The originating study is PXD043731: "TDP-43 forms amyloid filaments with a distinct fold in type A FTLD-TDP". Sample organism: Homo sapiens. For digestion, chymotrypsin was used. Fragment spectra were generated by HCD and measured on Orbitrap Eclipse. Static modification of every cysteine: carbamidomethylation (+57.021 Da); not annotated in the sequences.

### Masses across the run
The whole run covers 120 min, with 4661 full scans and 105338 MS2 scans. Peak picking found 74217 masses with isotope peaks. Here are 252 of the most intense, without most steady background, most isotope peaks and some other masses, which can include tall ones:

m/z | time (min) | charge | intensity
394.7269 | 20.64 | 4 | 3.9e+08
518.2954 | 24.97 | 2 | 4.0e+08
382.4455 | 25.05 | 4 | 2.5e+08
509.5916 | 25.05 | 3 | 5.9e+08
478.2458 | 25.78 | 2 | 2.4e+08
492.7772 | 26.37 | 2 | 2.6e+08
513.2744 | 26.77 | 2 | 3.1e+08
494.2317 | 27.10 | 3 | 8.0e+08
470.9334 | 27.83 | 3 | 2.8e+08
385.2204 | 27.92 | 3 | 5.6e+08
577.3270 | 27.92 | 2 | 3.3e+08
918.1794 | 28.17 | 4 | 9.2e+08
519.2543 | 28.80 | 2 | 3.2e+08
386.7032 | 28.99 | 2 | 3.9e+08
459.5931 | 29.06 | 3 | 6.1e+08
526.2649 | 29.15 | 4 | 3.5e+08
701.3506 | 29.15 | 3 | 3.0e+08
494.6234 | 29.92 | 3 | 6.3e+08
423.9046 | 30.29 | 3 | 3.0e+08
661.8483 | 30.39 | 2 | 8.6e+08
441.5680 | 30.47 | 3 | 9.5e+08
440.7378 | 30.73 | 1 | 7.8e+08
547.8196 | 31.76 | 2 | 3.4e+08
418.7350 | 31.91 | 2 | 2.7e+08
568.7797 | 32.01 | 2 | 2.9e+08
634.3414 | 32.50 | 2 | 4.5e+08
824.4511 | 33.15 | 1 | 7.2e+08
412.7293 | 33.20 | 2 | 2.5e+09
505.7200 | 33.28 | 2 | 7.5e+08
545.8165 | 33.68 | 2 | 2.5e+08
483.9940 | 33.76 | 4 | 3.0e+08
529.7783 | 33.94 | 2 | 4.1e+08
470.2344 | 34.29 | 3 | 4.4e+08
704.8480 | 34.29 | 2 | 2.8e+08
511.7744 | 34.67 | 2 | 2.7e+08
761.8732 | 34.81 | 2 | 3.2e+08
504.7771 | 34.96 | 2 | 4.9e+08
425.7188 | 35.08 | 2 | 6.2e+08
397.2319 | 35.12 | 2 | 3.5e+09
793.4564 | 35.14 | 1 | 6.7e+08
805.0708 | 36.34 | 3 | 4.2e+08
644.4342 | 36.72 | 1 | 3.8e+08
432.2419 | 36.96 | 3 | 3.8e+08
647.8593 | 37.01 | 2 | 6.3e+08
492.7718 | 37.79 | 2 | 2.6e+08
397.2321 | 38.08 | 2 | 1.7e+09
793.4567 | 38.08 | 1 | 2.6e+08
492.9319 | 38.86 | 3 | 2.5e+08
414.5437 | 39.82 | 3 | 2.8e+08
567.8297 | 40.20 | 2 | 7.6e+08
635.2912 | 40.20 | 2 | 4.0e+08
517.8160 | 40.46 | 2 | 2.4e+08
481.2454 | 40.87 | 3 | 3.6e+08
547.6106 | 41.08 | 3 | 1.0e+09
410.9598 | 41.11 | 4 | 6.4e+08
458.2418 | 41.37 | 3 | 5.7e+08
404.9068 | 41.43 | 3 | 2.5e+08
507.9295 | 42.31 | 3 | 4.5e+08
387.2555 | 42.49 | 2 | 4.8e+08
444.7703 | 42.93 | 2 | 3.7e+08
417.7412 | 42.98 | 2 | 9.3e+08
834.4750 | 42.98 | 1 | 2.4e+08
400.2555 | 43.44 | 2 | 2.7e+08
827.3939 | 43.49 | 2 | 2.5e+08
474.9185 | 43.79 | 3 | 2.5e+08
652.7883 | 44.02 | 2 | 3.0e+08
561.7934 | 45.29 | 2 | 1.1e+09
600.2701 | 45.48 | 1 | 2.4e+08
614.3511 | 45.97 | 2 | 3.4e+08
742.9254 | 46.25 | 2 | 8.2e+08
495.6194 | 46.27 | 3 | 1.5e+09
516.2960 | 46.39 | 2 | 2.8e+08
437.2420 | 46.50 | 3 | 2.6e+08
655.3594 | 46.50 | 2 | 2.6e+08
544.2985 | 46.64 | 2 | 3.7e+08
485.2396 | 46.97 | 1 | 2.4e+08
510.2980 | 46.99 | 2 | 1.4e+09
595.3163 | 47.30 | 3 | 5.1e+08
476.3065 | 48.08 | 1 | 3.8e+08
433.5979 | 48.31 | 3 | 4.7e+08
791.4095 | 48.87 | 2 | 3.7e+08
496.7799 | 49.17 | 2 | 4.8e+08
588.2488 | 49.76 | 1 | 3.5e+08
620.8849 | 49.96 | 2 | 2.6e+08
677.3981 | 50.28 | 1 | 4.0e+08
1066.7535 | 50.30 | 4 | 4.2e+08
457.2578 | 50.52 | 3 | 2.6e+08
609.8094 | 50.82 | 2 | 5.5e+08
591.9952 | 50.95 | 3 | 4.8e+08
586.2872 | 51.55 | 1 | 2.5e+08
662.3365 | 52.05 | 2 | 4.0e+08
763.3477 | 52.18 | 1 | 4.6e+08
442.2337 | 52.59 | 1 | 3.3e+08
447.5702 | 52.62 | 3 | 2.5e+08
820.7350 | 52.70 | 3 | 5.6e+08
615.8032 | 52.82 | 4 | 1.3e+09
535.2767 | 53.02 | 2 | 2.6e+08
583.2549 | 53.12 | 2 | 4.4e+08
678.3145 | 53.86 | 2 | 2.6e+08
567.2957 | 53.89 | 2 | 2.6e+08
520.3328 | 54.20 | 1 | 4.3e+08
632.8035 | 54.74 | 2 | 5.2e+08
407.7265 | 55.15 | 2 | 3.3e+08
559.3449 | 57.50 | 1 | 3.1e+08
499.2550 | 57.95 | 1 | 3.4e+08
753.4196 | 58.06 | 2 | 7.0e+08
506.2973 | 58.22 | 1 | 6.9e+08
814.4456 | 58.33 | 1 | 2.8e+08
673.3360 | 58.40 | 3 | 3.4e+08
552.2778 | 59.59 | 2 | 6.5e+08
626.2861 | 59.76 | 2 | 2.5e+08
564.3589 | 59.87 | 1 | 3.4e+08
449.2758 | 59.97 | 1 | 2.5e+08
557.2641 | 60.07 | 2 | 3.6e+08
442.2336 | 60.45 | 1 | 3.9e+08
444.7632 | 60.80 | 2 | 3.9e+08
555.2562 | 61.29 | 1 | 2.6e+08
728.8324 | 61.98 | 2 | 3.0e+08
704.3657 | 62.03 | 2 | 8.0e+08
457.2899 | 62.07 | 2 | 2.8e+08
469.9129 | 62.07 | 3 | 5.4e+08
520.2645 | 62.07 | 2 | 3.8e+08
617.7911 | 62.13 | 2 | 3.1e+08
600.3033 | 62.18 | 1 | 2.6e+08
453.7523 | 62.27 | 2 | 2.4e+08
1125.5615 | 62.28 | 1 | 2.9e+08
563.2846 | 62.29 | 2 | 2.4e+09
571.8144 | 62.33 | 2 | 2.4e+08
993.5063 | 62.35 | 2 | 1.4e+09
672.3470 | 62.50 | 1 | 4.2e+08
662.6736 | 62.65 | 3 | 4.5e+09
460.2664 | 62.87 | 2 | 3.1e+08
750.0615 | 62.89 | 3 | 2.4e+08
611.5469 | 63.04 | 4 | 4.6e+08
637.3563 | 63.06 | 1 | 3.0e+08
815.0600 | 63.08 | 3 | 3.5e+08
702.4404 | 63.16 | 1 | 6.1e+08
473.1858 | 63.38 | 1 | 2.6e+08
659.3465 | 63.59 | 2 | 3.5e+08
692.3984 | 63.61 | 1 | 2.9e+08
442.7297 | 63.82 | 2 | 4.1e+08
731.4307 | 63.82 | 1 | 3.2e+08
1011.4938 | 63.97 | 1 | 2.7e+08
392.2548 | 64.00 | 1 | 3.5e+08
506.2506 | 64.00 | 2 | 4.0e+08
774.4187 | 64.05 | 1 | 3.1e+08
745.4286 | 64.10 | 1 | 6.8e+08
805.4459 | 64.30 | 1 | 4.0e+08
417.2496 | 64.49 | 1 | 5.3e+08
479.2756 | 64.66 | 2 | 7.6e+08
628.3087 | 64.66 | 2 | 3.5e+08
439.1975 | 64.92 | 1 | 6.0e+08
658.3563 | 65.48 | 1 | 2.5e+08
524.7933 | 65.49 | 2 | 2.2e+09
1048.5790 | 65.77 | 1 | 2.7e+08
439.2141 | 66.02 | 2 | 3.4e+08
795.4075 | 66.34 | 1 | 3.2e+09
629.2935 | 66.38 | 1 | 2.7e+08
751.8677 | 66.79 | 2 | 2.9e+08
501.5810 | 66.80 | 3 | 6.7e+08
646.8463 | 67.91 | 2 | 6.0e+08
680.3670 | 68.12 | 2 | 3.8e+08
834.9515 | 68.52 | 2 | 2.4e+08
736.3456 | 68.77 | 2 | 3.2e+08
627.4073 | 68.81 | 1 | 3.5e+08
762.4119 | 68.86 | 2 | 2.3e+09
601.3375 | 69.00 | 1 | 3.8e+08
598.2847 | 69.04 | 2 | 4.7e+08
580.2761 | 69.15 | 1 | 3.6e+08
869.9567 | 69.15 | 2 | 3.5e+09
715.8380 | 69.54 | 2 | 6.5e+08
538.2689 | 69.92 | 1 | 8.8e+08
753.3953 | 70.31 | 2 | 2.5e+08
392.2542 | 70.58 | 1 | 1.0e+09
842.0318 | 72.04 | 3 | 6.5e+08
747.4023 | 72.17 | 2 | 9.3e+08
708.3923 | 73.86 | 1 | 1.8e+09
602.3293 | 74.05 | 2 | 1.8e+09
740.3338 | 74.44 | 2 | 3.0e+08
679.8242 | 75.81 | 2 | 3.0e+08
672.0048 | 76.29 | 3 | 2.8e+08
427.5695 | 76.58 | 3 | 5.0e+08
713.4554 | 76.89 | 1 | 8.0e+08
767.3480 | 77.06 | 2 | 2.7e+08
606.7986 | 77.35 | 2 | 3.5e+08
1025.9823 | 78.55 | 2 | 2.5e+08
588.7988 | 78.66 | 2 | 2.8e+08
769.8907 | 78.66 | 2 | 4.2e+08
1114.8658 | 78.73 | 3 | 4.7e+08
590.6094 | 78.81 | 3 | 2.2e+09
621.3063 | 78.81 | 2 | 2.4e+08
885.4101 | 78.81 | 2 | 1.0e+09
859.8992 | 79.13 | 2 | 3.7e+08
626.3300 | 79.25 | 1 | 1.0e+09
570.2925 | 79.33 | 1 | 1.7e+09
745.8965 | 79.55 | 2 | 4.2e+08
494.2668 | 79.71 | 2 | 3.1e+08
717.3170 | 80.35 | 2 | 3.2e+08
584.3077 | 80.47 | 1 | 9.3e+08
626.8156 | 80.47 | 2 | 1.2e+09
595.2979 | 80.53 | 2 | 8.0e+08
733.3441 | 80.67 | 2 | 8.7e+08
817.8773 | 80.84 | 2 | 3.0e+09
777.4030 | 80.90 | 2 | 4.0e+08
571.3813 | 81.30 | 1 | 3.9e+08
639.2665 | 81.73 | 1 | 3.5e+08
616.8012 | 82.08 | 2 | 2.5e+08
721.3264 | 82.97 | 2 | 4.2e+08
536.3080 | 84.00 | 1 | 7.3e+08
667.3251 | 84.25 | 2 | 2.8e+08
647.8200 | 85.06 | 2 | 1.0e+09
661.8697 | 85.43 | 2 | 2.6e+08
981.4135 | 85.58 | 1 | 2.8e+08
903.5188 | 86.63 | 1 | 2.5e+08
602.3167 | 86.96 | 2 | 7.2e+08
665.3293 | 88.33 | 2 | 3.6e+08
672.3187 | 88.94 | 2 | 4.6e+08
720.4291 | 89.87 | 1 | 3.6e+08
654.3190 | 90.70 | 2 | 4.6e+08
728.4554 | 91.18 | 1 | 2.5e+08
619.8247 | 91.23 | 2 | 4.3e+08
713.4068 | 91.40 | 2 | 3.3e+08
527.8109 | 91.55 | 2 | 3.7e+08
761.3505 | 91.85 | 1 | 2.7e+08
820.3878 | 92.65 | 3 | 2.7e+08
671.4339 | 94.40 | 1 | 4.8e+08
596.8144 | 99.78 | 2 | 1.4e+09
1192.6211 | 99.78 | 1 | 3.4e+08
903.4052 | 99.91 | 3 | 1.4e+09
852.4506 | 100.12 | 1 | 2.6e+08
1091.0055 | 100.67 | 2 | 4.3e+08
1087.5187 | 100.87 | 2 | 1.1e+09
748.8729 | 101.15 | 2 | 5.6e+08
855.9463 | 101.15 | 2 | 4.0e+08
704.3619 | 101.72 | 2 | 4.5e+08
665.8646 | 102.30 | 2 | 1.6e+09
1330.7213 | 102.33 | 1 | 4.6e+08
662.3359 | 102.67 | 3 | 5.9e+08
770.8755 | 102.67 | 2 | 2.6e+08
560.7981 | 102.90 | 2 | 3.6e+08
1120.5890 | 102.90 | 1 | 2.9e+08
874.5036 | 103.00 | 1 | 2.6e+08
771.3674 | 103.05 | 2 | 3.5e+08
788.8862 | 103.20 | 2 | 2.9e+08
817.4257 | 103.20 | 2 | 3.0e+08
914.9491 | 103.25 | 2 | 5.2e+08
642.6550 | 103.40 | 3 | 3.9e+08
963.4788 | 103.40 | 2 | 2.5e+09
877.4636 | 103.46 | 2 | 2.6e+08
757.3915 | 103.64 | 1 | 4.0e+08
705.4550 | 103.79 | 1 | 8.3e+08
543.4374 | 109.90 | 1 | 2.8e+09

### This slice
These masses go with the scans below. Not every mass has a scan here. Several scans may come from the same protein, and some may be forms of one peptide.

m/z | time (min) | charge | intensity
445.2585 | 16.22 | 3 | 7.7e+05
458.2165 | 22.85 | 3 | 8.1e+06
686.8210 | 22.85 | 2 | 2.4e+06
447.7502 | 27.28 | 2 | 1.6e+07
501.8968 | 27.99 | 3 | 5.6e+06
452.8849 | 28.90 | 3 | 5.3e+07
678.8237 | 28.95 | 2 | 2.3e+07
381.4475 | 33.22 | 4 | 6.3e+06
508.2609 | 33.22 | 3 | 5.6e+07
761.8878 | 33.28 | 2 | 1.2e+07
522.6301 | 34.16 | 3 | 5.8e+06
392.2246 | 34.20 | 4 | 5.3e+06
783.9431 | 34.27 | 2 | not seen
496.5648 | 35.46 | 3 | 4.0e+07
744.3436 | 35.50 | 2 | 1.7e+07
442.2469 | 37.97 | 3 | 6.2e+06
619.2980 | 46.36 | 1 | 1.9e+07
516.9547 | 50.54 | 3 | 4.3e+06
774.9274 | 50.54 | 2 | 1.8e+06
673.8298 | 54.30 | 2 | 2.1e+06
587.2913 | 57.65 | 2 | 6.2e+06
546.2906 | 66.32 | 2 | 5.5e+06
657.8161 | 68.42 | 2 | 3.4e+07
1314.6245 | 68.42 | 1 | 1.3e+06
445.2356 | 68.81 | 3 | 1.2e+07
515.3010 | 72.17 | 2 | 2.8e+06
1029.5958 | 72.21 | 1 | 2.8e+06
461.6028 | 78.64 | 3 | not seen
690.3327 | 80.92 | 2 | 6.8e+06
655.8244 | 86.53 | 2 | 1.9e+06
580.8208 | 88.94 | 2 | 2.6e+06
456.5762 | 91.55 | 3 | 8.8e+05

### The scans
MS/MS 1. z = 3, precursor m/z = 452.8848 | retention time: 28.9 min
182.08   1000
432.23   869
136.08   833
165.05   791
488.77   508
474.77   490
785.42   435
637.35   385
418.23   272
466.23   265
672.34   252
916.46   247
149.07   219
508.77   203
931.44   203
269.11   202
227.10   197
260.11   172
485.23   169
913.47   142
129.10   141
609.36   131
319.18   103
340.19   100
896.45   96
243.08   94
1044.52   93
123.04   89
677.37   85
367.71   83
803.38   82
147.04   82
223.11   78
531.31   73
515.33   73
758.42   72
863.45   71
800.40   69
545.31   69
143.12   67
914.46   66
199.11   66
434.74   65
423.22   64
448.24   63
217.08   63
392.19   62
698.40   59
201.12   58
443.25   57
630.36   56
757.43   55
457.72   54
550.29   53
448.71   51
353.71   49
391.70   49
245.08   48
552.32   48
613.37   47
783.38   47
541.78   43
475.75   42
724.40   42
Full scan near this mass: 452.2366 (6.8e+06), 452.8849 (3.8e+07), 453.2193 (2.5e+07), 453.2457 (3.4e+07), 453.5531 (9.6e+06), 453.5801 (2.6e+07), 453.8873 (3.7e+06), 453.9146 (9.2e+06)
Assignments: 136.08 (imm(Y)), 182.08 (y1), 243.08 (b2-NH3), 260.11 (b2), 466.23 (b9 2+), 931.44 (b9), 1044.52 (b10)
Best hit: MQSGRKGADIMY (confidence 90%)

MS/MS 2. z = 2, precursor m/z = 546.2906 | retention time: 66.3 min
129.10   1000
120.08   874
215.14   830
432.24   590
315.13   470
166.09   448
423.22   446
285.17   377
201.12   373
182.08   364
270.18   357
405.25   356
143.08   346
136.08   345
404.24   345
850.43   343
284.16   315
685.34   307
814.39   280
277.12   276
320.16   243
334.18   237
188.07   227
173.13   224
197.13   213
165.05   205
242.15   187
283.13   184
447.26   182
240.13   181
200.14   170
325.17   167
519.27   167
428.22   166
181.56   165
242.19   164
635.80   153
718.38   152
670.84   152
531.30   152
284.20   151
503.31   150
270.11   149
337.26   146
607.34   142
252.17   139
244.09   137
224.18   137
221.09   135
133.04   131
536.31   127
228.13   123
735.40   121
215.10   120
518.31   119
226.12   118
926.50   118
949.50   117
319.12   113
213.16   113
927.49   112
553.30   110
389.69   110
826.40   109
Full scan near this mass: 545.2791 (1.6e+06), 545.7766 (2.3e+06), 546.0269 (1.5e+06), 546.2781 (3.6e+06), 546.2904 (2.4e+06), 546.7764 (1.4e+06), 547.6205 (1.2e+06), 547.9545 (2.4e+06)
Assignments: 120.08 (imm(F)), 143.08 (b2), 166.09 (y1), 242.15 (b3), 277.12 (y2-H2O), 315.13 (DQA internal), 423.22 (y3), 428.22 (DQAL internal), 536.31 (y4), 607.34 (y5), 718.38 (y6-NH3), 735.40 (y6), 850.43 (y7), 926.50 (b9), 949.50 (y8)
Best hit: AAVDQALKEF (confidence 99%)

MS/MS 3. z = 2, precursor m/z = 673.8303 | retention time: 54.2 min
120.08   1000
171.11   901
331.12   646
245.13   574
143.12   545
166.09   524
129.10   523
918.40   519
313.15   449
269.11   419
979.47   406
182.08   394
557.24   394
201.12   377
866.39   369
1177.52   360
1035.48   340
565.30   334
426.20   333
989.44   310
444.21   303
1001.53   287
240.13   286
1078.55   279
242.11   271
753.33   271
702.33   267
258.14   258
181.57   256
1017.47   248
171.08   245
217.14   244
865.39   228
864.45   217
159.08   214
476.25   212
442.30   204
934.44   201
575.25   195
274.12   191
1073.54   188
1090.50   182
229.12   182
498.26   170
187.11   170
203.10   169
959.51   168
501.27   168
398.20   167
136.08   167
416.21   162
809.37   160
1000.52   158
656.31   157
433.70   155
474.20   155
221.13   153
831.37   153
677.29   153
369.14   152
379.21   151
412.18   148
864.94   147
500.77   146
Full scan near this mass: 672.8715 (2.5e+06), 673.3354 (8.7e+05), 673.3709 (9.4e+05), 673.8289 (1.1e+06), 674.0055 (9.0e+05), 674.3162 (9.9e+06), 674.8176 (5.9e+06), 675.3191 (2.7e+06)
Assignments: 136.08 (imm(Y)), 182.08 (y1), 269.11 (y2), 274.12 (b2), 433.70 (b8 2+), 809.37 (b7), 866.39 (b8), 979.47 (b9), 1073.54 (y10), 1078.55 (b10)
Best hit: LCNNVAHGIVSY (confidence 99%)
Likely also present: VASTASEKCTFF, charge 2, m/z 674.32; its peaks: 166.09 (y1), 171.11 (b2), 258.14 (b3), 313.15 (y2), 702.33 (y5), 831.37 (y6), 918.40 (y7), 989.44 (y8), 1035.48 (b10), 1177.52 (y10)

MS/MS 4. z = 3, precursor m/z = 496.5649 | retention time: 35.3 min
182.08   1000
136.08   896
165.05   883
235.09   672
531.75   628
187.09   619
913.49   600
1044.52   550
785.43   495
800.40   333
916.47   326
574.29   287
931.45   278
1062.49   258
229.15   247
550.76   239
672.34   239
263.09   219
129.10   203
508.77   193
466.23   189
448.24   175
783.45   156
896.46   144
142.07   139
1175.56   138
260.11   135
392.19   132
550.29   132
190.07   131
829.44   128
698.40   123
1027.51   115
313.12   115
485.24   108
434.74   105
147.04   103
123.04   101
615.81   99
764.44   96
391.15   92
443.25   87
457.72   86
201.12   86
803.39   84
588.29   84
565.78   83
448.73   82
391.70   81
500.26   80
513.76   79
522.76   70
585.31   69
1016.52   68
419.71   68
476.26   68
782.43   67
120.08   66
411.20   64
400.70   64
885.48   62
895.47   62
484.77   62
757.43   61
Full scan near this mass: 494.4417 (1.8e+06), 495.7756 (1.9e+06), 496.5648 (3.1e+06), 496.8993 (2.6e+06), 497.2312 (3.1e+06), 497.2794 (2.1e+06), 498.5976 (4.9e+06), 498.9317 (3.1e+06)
Relative to scan 1, the neutral mass is about 131.04 Da heavier. The peaks in common include that scan's y1. Moved by the same mass, divided by the ion's charge: that scan's b2 to 391.15 (b3 here), b9 to 1062.49 (b10 here), b9 2+ to 531.75 (b10 2+ here), b10 to 1175.56 (b11 here).
Assignments: 136.08 (imm(Y)), 182.08 (y1), 235.09 (a2), 263.09 (b2), 313.12 (y2), 391.15 (b3), 531.75 (b10 2+), 588.29 (b11 2+), 1062.49 (b10), 1175.56 (b11)
Best hit: MMQSGRKGADIMY (confidence 90%)

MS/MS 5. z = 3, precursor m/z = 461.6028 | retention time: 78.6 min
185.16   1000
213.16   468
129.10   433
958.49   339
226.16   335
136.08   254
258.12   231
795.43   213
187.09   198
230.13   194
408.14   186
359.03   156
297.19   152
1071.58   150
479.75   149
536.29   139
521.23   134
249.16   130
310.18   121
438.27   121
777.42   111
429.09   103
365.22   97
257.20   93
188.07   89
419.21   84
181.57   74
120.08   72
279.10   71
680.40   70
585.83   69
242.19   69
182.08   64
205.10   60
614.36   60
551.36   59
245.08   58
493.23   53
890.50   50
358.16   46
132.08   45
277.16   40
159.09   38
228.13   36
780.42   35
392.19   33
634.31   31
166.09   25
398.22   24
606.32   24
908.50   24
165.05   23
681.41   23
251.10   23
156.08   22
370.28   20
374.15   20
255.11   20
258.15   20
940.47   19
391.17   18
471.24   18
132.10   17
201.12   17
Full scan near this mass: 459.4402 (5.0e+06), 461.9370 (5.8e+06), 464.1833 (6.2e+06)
Assignments: 136.08 (imm(Y)), 182.08 (y1), 185.16 (a2), 213.16 (b2), 242.19 (IK internal), 245.08 (DE internal), 249.16 (LY-CO internal), 257.20 (KK internal), 277.16 (LY internal), 279.10 (YD internal), 310.18 (y2), 358.16 (DEI internal), 370.28 (IKK internal), 392.19 (LYD internal), 398.22 (y6 2+), 408.14 (YDE internal), 438.27 (y3), 479.75 (y7 2+), 521.23 (LYDE internal), 536.29 (y8 2+), 551.36 (y4), 585.83 (y9 2+), 680.40 (y5), 777.42 (y6-H2O), 795.43 (y6), 940.47 (y7-H2O), 958.49 (y7), 1071.58 (y8)
Best hit: VLVLYDEIKKY (confidence 99%)

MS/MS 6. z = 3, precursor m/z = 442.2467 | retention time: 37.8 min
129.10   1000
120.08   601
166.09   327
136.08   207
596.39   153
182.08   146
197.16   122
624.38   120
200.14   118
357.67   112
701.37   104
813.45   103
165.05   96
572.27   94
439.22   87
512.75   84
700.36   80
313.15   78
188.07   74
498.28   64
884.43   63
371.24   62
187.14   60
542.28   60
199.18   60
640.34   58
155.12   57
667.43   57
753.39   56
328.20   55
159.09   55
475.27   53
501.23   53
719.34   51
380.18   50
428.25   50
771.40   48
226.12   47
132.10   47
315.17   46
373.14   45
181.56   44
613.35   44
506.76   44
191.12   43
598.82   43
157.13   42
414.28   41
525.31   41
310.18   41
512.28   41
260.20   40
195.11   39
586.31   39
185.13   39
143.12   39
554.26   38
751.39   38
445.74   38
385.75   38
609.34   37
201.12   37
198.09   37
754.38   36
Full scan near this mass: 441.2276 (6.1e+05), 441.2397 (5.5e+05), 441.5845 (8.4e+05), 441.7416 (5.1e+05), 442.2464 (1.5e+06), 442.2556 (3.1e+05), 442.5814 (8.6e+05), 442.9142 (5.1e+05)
Assignments: 120.08 (imm(F)), 166.09 (y1), 313.15 (y2), 315.17 (AKD internal), 328.20 (GAKA internal), 373.14 (DEGA internal), 428.25 (IAKD internal), 498.28 (b10-NH3 2+), 506.76 (y9 2+), 512.28 (y4), 542.28 (y10 2+), 598.82 (y11 2+), 640.34 (y6), 751.39 (y7-H2O), 813.45 (b8), 884.43 (y8)
Best hit: KIAKDEGAKAFF (confidence 99%)

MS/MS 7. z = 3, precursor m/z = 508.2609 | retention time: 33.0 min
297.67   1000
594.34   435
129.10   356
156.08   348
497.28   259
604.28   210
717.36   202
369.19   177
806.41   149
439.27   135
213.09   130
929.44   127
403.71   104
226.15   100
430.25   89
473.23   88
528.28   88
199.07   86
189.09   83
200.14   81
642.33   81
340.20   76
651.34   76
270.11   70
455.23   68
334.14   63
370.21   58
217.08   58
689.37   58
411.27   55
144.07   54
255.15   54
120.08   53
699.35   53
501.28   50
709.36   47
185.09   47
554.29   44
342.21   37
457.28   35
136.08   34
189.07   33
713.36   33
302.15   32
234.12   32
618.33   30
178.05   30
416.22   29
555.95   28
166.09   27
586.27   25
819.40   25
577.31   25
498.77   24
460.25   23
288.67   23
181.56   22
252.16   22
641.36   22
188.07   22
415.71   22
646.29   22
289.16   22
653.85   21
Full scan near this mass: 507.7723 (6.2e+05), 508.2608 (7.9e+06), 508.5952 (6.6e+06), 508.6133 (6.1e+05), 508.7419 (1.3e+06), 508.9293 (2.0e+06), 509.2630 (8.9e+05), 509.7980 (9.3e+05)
Assignments: 156.08 (y1), 185.09 (PD-CO internal), 189.07 (GM internal), 189.09 (a2), 199.07 (b2-H2O), 200.14 (AK internal), 213.09 (PD internal), 217.08 (b2), 226.15 (PK internal), 255.15 (y2), 270.11 (b3-H2O), 289.16 (y5-NH3 2+), 297.67 (y5 2+), 302.15 (GML internal), 340.20 (PKN internal), 342.21 (KNV internal), 369.19 (y3), 403.71 (y7 2+), 416.22 (b4), 430.25 (KGML internal), 439.27 (PKNV internal), 455.23 (b5-H2O), 460.25 (y8 2+), 473.23 (b5), 497.28 (y4), 554.29 (y10 2+), 577.31 (y5-NH3), 586.27 (b6-H2O), 594.34 (y5), 604.28 (b6), 618.33 (y11 2+), 651.34 (PDPKNV internal), 653.85 (y12 2+), 689.37 (a7), 699.35 (b7-H2O), 709.36 (y6), 717.36 (b7), 806.41 (y7), 929.44 (b9)
Best hit: DTAKGMLPDPKNVH (confidence 99%)

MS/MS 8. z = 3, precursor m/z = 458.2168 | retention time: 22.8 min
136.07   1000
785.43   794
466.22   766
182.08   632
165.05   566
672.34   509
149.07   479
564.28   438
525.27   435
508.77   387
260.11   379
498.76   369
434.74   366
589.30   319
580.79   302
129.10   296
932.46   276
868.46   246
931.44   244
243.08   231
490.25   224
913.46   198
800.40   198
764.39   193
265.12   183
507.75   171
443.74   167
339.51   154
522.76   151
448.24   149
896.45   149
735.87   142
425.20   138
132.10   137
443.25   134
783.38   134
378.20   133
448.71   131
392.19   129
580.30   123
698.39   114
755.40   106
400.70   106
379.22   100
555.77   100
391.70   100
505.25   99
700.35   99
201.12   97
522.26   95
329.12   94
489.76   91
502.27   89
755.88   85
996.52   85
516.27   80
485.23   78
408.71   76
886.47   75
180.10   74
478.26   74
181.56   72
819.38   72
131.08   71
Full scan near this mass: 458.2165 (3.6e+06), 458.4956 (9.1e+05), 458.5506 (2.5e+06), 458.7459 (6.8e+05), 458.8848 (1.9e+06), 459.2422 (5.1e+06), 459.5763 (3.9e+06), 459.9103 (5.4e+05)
Compared with scan 1, the neutral mass is about 16.00 Da heavier. Shared peaks include scan 1's b2, b9, b9 2+ and y1.
Assignments: 136.07 (imm(Y)), 182.08 (y1), 243.08 (b2-NH3), 260.11 (b2), 265.12 (y2-CH4SO), 329.12 (y2), 378.20 (y3-CH4SO), 408.71 (b8 2+), 466.22 (b9 2+), 522.76 (b10 2+), 931.44 (b9)
Best hit: MQSGRKGADIM[+15.9949]Y (confidence 90%)

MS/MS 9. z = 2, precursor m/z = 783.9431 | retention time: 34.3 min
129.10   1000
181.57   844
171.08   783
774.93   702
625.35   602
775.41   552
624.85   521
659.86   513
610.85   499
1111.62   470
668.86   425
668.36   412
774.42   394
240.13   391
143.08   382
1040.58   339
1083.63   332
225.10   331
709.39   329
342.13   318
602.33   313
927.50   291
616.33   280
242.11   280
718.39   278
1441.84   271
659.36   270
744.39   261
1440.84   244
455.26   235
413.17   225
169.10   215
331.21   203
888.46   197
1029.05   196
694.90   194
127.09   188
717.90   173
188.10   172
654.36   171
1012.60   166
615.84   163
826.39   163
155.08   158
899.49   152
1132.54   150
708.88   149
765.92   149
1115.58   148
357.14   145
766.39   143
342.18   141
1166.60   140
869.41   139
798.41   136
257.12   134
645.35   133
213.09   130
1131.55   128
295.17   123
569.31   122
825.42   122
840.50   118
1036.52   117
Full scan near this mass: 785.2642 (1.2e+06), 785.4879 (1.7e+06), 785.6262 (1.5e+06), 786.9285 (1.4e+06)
Assignments: 455.26 (y4), 569.31 (b5), 615.84 (b11-H2O 2+), 616.33 (b11-NH3 2+), 624.85 (b11 2+), 625.35 (b11 2+ isotope), 659.36 (b12-H2O 2+), 659.86 (b12-NH3 2+), 668.36 (b12 2+), 668.86 (b12 2+ isotope), 708.88 (b13-H2O 2+), 709.39 (b13-NH3 2+), 717.90 (b13 2+), 774.93 (prec-NH3 2+), 927.50 (b8), 1040.58 (b9), 1083.63 (a10), 1111.62 (b10)
Best hit: QRLGNKTEIAHSVL picked at isotope +1 (confidence 98%)

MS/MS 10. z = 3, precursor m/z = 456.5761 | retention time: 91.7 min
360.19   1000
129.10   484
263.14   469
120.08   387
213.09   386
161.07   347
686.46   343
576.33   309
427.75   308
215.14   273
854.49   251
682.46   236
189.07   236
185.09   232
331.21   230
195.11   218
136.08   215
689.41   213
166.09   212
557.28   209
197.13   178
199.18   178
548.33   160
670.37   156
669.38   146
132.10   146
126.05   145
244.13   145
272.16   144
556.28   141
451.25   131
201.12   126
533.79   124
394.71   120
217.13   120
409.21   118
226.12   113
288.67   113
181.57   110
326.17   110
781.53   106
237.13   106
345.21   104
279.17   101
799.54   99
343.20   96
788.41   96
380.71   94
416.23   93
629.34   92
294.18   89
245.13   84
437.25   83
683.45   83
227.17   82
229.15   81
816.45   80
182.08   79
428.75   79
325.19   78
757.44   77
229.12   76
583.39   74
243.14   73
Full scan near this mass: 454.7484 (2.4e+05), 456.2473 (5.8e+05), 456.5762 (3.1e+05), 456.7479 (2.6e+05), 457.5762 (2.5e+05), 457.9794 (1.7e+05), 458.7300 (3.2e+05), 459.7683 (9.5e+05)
Assignments: 120.08 (imm(F)), 161.07 (a2), 166.09 (y1), 189.07 (b2), 279.17 (y2), 416.23 (y3), 427.75 (y7 2+), 533.79 (y9 2+), 629.34 (y5), 757.44 (y6), 854.49 (y7)
Best hit: GMLPDPKNVHIF (confidence 99%)

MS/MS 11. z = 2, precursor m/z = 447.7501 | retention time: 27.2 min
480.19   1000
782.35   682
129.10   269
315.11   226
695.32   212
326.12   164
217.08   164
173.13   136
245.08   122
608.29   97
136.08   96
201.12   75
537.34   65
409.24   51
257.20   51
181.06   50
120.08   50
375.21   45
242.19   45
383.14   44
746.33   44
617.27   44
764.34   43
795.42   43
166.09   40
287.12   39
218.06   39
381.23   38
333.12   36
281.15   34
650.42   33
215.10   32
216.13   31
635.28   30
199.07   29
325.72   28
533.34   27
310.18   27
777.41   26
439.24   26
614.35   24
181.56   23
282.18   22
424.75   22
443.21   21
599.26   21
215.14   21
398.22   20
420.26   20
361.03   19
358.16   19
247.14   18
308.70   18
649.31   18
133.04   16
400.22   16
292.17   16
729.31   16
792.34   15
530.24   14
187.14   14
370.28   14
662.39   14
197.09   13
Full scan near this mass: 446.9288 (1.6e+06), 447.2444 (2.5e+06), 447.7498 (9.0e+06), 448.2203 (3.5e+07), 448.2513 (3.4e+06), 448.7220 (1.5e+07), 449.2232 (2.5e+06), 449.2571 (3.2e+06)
Assignments: 136.08 (imm(Y)), 217.08 (a2), 245.08 (b2), 281.15 (y2), 325.72 (y5 2+), 358.16 (b3), 381.23 (y6-H2O 2+), 409.24 (y3), 439.24 (prec-NH3 2+), 537.34 (y4), 614.35 (b5), 650.42 (y5), 777.41 (b6)
Best hit: DEIKKYV (confidence 99%)

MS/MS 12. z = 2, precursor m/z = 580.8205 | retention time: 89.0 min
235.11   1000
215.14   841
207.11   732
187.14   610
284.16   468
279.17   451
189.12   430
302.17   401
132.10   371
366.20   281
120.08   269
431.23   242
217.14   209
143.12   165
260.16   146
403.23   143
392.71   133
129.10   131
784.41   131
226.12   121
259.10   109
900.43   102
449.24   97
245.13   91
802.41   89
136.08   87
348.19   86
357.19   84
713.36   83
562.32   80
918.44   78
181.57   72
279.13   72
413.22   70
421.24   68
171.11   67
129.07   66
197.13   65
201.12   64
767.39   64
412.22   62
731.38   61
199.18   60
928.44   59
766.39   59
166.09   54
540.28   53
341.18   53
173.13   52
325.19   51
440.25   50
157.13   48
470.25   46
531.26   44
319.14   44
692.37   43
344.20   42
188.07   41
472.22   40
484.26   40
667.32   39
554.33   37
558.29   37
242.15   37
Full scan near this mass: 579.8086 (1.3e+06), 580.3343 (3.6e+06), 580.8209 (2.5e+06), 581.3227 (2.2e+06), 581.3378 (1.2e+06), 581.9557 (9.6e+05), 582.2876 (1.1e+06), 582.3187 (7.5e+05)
Assignments: 132.10 (y1), 171.11 (y2-H2O), 189.12 (y2), 217.14 (a2), 242.15 (y3-H2O), 245.13 (b2), 260.16 (y3), 531.26 (b5), 713.36 (b7-H2O), 731.38 (b7), 784.41 (b8-H2O), 802.41 (b8)
Best hit: MIAQSVTAVAGL (confidence 99%)

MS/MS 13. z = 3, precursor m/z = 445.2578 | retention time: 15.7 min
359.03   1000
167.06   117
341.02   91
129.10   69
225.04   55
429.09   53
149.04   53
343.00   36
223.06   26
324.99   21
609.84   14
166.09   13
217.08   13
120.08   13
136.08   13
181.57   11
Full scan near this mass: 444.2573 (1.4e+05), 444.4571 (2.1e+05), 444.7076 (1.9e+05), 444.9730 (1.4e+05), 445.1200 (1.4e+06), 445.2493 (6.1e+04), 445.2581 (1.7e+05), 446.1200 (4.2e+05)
Assignments: 120.08 (imm(F)), 166.09 (y1)
Best hit: RKIAKDEGAKAF (confidence 60%)

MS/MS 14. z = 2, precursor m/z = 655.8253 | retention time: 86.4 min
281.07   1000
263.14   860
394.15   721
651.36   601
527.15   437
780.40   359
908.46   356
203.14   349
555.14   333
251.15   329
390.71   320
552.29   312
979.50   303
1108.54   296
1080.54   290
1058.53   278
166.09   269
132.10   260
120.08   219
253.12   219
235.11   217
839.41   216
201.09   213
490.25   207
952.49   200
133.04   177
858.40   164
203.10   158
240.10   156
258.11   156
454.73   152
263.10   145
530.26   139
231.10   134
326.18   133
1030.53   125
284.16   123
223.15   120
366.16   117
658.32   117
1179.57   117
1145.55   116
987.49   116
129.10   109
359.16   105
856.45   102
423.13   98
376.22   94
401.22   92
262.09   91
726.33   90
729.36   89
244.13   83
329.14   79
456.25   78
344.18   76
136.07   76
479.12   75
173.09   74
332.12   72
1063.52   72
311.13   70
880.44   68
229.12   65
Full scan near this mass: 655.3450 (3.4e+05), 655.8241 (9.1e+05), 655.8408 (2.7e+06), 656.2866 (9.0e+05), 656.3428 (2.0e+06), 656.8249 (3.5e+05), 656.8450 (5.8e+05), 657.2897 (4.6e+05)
Assignments: 120.08 (imm(F)), 166.09 (y1), 203.10 (a2), 231.10 (b2), 235.11 (y2-H2O), 253.12 (y2), 359.16 (b3), 726.33 (y6), 839.41 (y7), 856.45 (b7), 952.49 (y8), 987.49 (b8), 1030.53 (a9), 1058.53 (b9), 1063.52 (y9-NH3), 1080.54 (y9), 1145.55 (b10)
Best hit: TEQILRDMASF (confidence 99%)

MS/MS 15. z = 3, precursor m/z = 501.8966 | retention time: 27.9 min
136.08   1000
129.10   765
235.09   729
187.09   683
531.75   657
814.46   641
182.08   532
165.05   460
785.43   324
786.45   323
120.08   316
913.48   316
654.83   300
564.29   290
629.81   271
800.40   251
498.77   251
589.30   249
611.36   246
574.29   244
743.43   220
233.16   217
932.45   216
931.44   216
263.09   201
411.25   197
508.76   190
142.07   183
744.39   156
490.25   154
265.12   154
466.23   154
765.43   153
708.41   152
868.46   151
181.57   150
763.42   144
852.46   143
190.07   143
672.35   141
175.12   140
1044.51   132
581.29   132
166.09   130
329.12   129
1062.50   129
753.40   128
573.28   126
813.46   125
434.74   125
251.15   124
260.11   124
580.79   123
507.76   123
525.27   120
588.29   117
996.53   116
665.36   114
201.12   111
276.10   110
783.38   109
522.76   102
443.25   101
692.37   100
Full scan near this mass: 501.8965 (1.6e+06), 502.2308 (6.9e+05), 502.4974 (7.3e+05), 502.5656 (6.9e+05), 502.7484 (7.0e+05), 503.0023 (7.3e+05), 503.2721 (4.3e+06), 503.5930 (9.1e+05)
Relative to scan 4, this peptide measures about 16.00 Da heavier. Shared peaks include scan 4's b2, b10, b10 2+, b11 2+ and y1. Moved by the same mass: that scan's y2 to 329.12.
Assignments: 136.08 (imm(Y)), 182.08 (y1), 235.09 (a2), 263.09 (b2), 265.12 (y2-CH4SO), 329.12 (y2), 531.75 (b10 2+), 588.29 (b11 2+), 1062.50 (b10)
Best hit: MMQSGRKGADIM[+15.9949]Y (confidence 85%)

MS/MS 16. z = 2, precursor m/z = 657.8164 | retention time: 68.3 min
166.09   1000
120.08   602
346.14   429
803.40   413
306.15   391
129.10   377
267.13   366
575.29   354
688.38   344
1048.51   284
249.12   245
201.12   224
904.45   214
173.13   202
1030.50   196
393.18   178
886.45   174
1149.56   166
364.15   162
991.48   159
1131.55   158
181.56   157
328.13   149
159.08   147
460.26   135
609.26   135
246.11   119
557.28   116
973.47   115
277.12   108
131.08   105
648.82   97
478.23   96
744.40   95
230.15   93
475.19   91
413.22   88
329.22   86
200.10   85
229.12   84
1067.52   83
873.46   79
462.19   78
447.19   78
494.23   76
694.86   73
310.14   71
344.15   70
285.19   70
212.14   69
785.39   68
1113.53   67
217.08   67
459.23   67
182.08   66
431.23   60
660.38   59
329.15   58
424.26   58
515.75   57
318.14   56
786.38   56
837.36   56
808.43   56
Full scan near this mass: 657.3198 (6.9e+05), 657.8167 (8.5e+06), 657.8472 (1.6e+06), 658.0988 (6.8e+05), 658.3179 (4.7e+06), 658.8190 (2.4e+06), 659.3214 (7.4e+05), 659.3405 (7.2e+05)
Assignments: 120.08 (imm(F)), 131.08 (GT-CO internal), 159.08 (GT internal), 166.09 (y1), 173.13 (TV-CO internal), 201.12 (TV internal), 212.14 (b2-H2O), 217.08 (DT internal), 229.12 (DI internal), 230.15 (b2), 246.11 (TSG internal), 249.12 (y2-H2O), 267.13 (y2), 306.15 (y3-H2O), 329.22 (b3), 344.15 (DID internal), 393.18 (y4-H2O), 447.19 (TVMD internal), 459.23 (VMDI internal), 460.26 (b4), 475.19 (MDID internal), 494.23 (y5-H2O), 515.75 (b10-H2O 2+), 557.28 (b5-H2O), 575.29 (b5), 609.26 (y6-H2O), 648.82 (prec-H2O 2+), 660.38 (a6), 688.38 (b6), 785.39 (b7-H2O), 786.38 (b7-NH3), 803.40 (b7), 837.36 (y8-H2O), 886.45 (b8-H2O), 904.45 (b8), 973.47 (b9-H2O), 991.48 (b9), 1030.50 (b10-H2O), 1048.51 (b10), 1131.55 (b11-H2O), 1149.56 (b11)
Best hit: KTVMDIDTSGTF (confidence 99%)

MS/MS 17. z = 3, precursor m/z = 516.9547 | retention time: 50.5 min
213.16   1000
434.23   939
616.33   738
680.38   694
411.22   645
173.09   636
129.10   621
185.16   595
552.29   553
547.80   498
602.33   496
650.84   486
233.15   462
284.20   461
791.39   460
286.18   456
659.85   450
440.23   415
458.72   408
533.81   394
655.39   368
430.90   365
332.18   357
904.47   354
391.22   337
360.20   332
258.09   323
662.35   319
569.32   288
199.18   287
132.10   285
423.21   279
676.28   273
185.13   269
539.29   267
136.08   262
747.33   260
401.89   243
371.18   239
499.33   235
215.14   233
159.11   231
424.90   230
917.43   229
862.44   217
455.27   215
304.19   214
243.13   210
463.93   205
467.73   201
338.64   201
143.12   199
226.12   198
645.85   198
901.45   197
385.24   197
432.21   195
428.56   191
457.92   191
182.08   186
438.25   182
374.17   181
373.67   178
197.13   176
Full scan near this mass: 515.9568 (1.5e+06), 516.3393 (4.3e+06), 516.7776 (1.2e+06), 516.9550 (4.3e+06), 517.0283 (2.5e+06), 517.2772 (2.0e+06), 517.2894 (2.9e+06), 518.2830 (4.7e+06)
Assignments: 132.10 (y1), 213.16 (y2-H2O), 332.18 (b6-NH3 2+), 391.22 (b7 2+), 438.25 (b4), 455.27 (y4), 539.29 (b10-NH3 2+), 547.80 (b10 2+), 552.29 (b5), 616.33 (b11 2+), 650.84 (b12-H2O 2+), 659.85 (b12 2+), 680.38 (b6)
Best hit: [-17.0265]-QRLGNKTEIAHSVL (confidence 99%)

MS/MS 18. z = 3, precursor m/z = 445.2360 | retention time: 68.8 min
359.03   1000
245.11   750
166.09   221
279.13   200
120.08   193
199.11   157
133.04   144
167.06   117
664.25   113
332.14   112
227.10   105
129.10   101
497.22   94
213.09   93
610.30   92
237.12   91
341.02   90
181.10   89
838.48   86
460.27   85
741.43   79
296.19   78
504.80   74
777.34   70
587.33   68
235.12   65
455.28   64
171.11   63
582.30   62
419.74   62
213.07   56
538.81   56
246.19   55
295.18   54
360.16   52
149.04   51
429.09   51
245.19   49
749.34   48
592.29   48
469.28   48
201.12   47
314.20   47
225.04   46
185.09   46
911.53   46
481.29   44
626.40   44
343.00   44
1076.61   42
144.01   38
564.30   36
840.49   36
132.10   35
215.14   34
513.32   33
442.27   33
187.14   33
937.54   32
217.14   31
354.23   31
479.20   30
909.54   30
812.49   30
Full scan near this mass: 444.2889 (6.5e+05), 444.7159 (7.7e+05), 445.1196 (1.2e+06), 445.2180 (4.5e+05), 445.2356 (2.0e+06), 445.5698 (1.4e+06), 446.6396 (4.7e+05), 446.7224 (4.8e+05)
Assignments: 120.08 (imm(F)), 133.04 (a1), 166.09 (y1), 237.12 (y2), 481.29 (y8 2+), 538.81 (y9 2+), 587.33 (y10 2+), 1076.61 (y9)
Best hit: CPDLLRDKVAF (confidence 90%)

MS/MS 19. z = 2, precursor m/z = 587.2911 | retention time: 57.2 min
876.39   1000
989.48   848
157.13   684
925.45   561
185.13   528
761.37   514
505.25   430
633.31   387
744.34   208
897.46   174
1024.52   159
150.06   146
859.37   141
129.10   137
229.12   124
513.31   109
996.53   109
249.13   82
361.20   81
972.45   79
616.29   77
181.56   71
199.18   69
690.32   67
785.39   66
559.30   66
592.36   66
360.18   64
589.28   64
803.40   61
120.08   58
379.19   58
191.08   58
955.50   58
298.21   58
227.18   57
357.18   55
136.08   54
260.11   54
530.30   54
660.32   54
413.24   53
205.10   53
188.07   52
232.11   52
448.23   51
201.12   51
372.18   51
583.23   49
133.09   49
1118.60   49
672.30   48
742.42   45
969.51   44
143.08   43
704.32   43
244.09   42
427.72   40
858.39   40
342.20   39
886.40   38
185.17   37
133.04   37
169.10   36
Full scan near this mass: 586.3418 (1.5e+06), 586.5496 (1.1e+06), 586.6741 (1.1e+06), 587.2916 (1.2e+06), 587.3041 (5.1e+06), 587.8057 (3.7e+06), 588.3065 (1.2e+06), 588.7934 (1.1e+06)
Assignments: 150.06 (y1), 191.08 (a2), 249.13 (y2), 379.19 (b7 2+), 427.72 (b8 2+), 589.28 (b5), 660.32 (b6), 897.46 (a9), 925.45 (b9), 955.50 (y9), 996.53 (a10), 1024.52 (b10)
Best hit: SMDVRAPPAVM (confidence 90%)

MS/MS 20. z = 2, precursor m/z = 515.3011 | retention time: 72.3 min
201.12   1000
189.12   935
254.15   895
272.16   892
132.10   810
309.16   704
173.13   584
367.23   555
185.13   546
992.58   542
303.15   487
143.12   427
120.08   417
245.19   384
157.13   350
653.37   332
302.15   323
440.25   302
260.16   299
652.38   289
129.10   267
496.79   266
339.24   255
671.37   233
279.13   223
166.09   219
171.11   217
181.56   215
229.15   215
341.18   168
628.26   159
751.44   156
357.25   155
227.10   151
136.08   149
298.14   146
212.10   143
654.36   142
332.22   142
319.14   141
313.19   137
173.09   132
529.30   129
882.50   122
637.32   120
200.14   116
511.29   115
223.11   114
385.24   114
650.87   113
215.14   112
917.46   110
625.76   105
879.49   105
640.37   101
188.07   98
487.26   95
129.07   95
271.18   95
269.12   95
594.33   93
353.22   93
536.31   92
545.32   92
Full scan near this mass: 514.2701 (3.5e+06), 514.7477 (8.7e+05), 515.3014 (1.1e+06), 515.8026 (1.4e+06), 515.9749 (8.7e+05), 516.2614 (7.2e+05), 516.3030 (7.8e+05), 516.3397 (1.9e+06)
Relative to scan 12, the neutral mass is about 131.04 Da lighter. The peaks in common include scan 12's y1, y2 and y3. Moved by the same mass: that scan's b8 to 671.37 (b7 here).
Assignments: 132.10 (y1), 157.13 (a2), 171.11 (y2-H2O), 185.13 (b2), 189.12 (y2), 254.15 (VTA-H2O internal), 260.16 (y3), 272.16 (VTA internal), 313.19 (b3), 671.37 (b7)
Best hit: IAQSVTAVAGL (confidence 99%)

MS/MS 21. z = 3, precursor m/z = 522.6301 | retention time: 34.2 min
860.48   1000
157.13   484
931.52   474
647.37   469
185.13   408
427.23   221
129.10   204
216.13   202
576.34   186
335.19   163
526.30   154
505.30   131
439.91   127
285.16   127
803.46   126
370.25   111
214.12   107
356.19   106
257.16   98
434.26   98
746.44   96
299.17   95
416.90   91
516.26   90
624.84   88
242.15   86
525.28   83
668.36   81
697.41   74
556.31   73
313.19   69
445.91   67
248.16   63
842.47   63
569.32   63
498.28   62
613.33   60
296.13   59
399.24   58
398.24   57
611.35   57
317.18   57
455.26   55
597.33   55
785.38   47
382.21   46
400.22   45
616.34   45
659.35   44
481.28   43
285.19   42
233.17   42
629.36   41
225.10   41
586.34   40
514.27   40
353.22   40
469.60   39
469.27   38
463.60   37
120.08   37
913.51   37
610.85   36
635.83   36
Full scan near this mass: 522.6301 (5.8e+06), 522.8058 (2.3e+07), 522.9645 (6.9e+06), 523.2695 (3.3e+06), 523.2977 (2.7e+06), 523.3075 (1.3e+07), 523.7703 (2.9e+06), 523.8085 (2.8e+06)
Against scan 17, the neutral mass is about 17.03 Da heavier. Shared peaks include scan 17's y4. Moved by the same mass, divided by the ion's charge: that scan's b6 to 697.41, b10 2+ to 556.31, b11 2+ to 624.84, b12 2+ to 668.36.
Assignments: 455.26 (y4), 526.30 (y5), 556.31 (b10 2+), 616.34 (b11-NH3 2+), 624.84 (b11 2+), 659.35 (b12-H2O 2+), 668.36 (b12 2+), 697.41 (b6)
Best hit: QRLGNKTEIAHSVL (confidence 90%)

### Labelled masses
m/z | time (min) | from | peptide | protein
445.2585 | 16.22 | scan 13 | RKIAKDEGAKAF (uncertain) | SLC25A4, if the peptide is right
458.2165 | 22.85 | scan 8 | MQSGRKGADIM[+15.9949]Y | SLC25A4 (or a close relative)
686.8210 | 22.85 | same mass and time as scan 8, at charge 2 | MQSGRKGADIM[+15.9949]Y | SLC25A4 (or a close relative)
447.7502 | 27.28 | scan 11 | DEIKKYV | SLC25A4
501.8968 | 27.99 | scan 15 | MMQSGRKGADIM[+15.9949]Y | SLC25A4 (or a close relative)
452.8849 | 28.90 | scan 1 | MQSGRKGADIMY | SLC25A4 (or a close relative)
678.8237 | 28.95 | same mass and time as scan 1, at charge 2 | MQSGRKGADIMY | SLC25A4 (or a close relative)
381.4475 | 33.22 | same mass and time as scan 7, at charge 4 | DTAKGMLPDPKNVH | SLC25A4
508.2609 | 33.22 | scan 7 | DTAKGMLPDPKNVH | SLC25A4
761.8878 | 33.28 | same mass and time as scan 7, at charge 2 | DTAKGMLPDPKNVH | SLC25A4
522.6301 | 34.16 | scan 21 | QRLGNKTEIAHSVL | DECR2
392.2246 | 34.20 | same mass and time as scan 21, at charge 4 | QRLGNKTEIAHSVL | DECR2
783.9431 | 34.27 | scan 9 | QRLGNKTEIAHSVL picked at isotope +1 | DECR2
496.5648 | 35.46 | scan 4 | MMQSGRKGADIMY | SLC25A4 (or a close relative)
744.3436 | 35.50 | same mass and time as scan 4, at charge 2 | MMQSGRKGADIMY | SLC25A4 (or a close relative)
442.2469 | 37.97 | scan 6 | KIAKDEGAKAFF | SLC25A4
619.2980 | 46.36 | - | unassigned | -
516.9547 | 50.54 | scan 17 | [-17.0265]-QRLGNKTEIAHSVL | DECR2
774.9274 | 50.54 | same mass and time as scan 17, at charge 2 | [-17.0265]-QRLGNKTEIAHSVL | DECR2
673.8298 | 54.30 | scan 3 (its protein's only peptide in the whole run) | LCNNVAHGIVSY | CTSG (rests on one peptide)
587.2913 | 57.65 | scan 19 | SMDVRAPPAVM | DECR2
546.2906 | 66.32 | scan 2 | AAVDQALKEF | DECR2
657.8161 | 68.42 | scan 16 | KTVMDIDTSGTF | DECR2
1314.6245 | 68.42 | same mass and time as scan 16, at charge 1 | KTVMDIDTSGTF | DECR2
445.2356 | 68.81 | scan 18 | CPDLLRDKVAF | DECR2
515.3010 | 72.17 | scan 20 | IAQSVTAVAGL | SLC25A4
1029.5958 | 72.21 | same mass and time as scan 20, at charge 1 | IAQSVTAVAGL | SLC25A4
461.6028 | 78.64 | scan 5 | VLVLYDEIKKY | SLC25A4 (or a close relative)
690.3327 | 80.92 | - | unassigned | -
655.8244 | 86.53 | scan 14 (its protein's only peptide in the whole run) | TEQILRDMASF | ME3 (rests on one peptide)
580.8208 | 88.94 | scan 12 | MIAQSVTAVAGL | SLC25A4
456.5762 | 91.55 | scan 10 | GMLPDPKNVHIF | SLC25A4

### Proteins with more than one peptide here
- Scans 1, 4, 5, 6, 7, 8, 10, 11, 12, 15 and 20: 9 peptides of ADP/ATP translocase 1 (SLC25A4, P12235). These scans cover residues 196-211, 215-226, 239-251, 260-271 and 287-298 of its 298 residues. 3 of the peptides could also come from a close relative. Scan 13 may belong here too.
- Scans 2, 9, 16, 17, 18, 19 and 21: 5 peptides of Peroxisomal 2,4-dienoyl-CoA reductase [(3E)-enoyl-CoA-producing] (DECR2, Q9NUI1). These scans cover residues 22-32, 84-104, 131-142 and 237-250 of its 292 residues.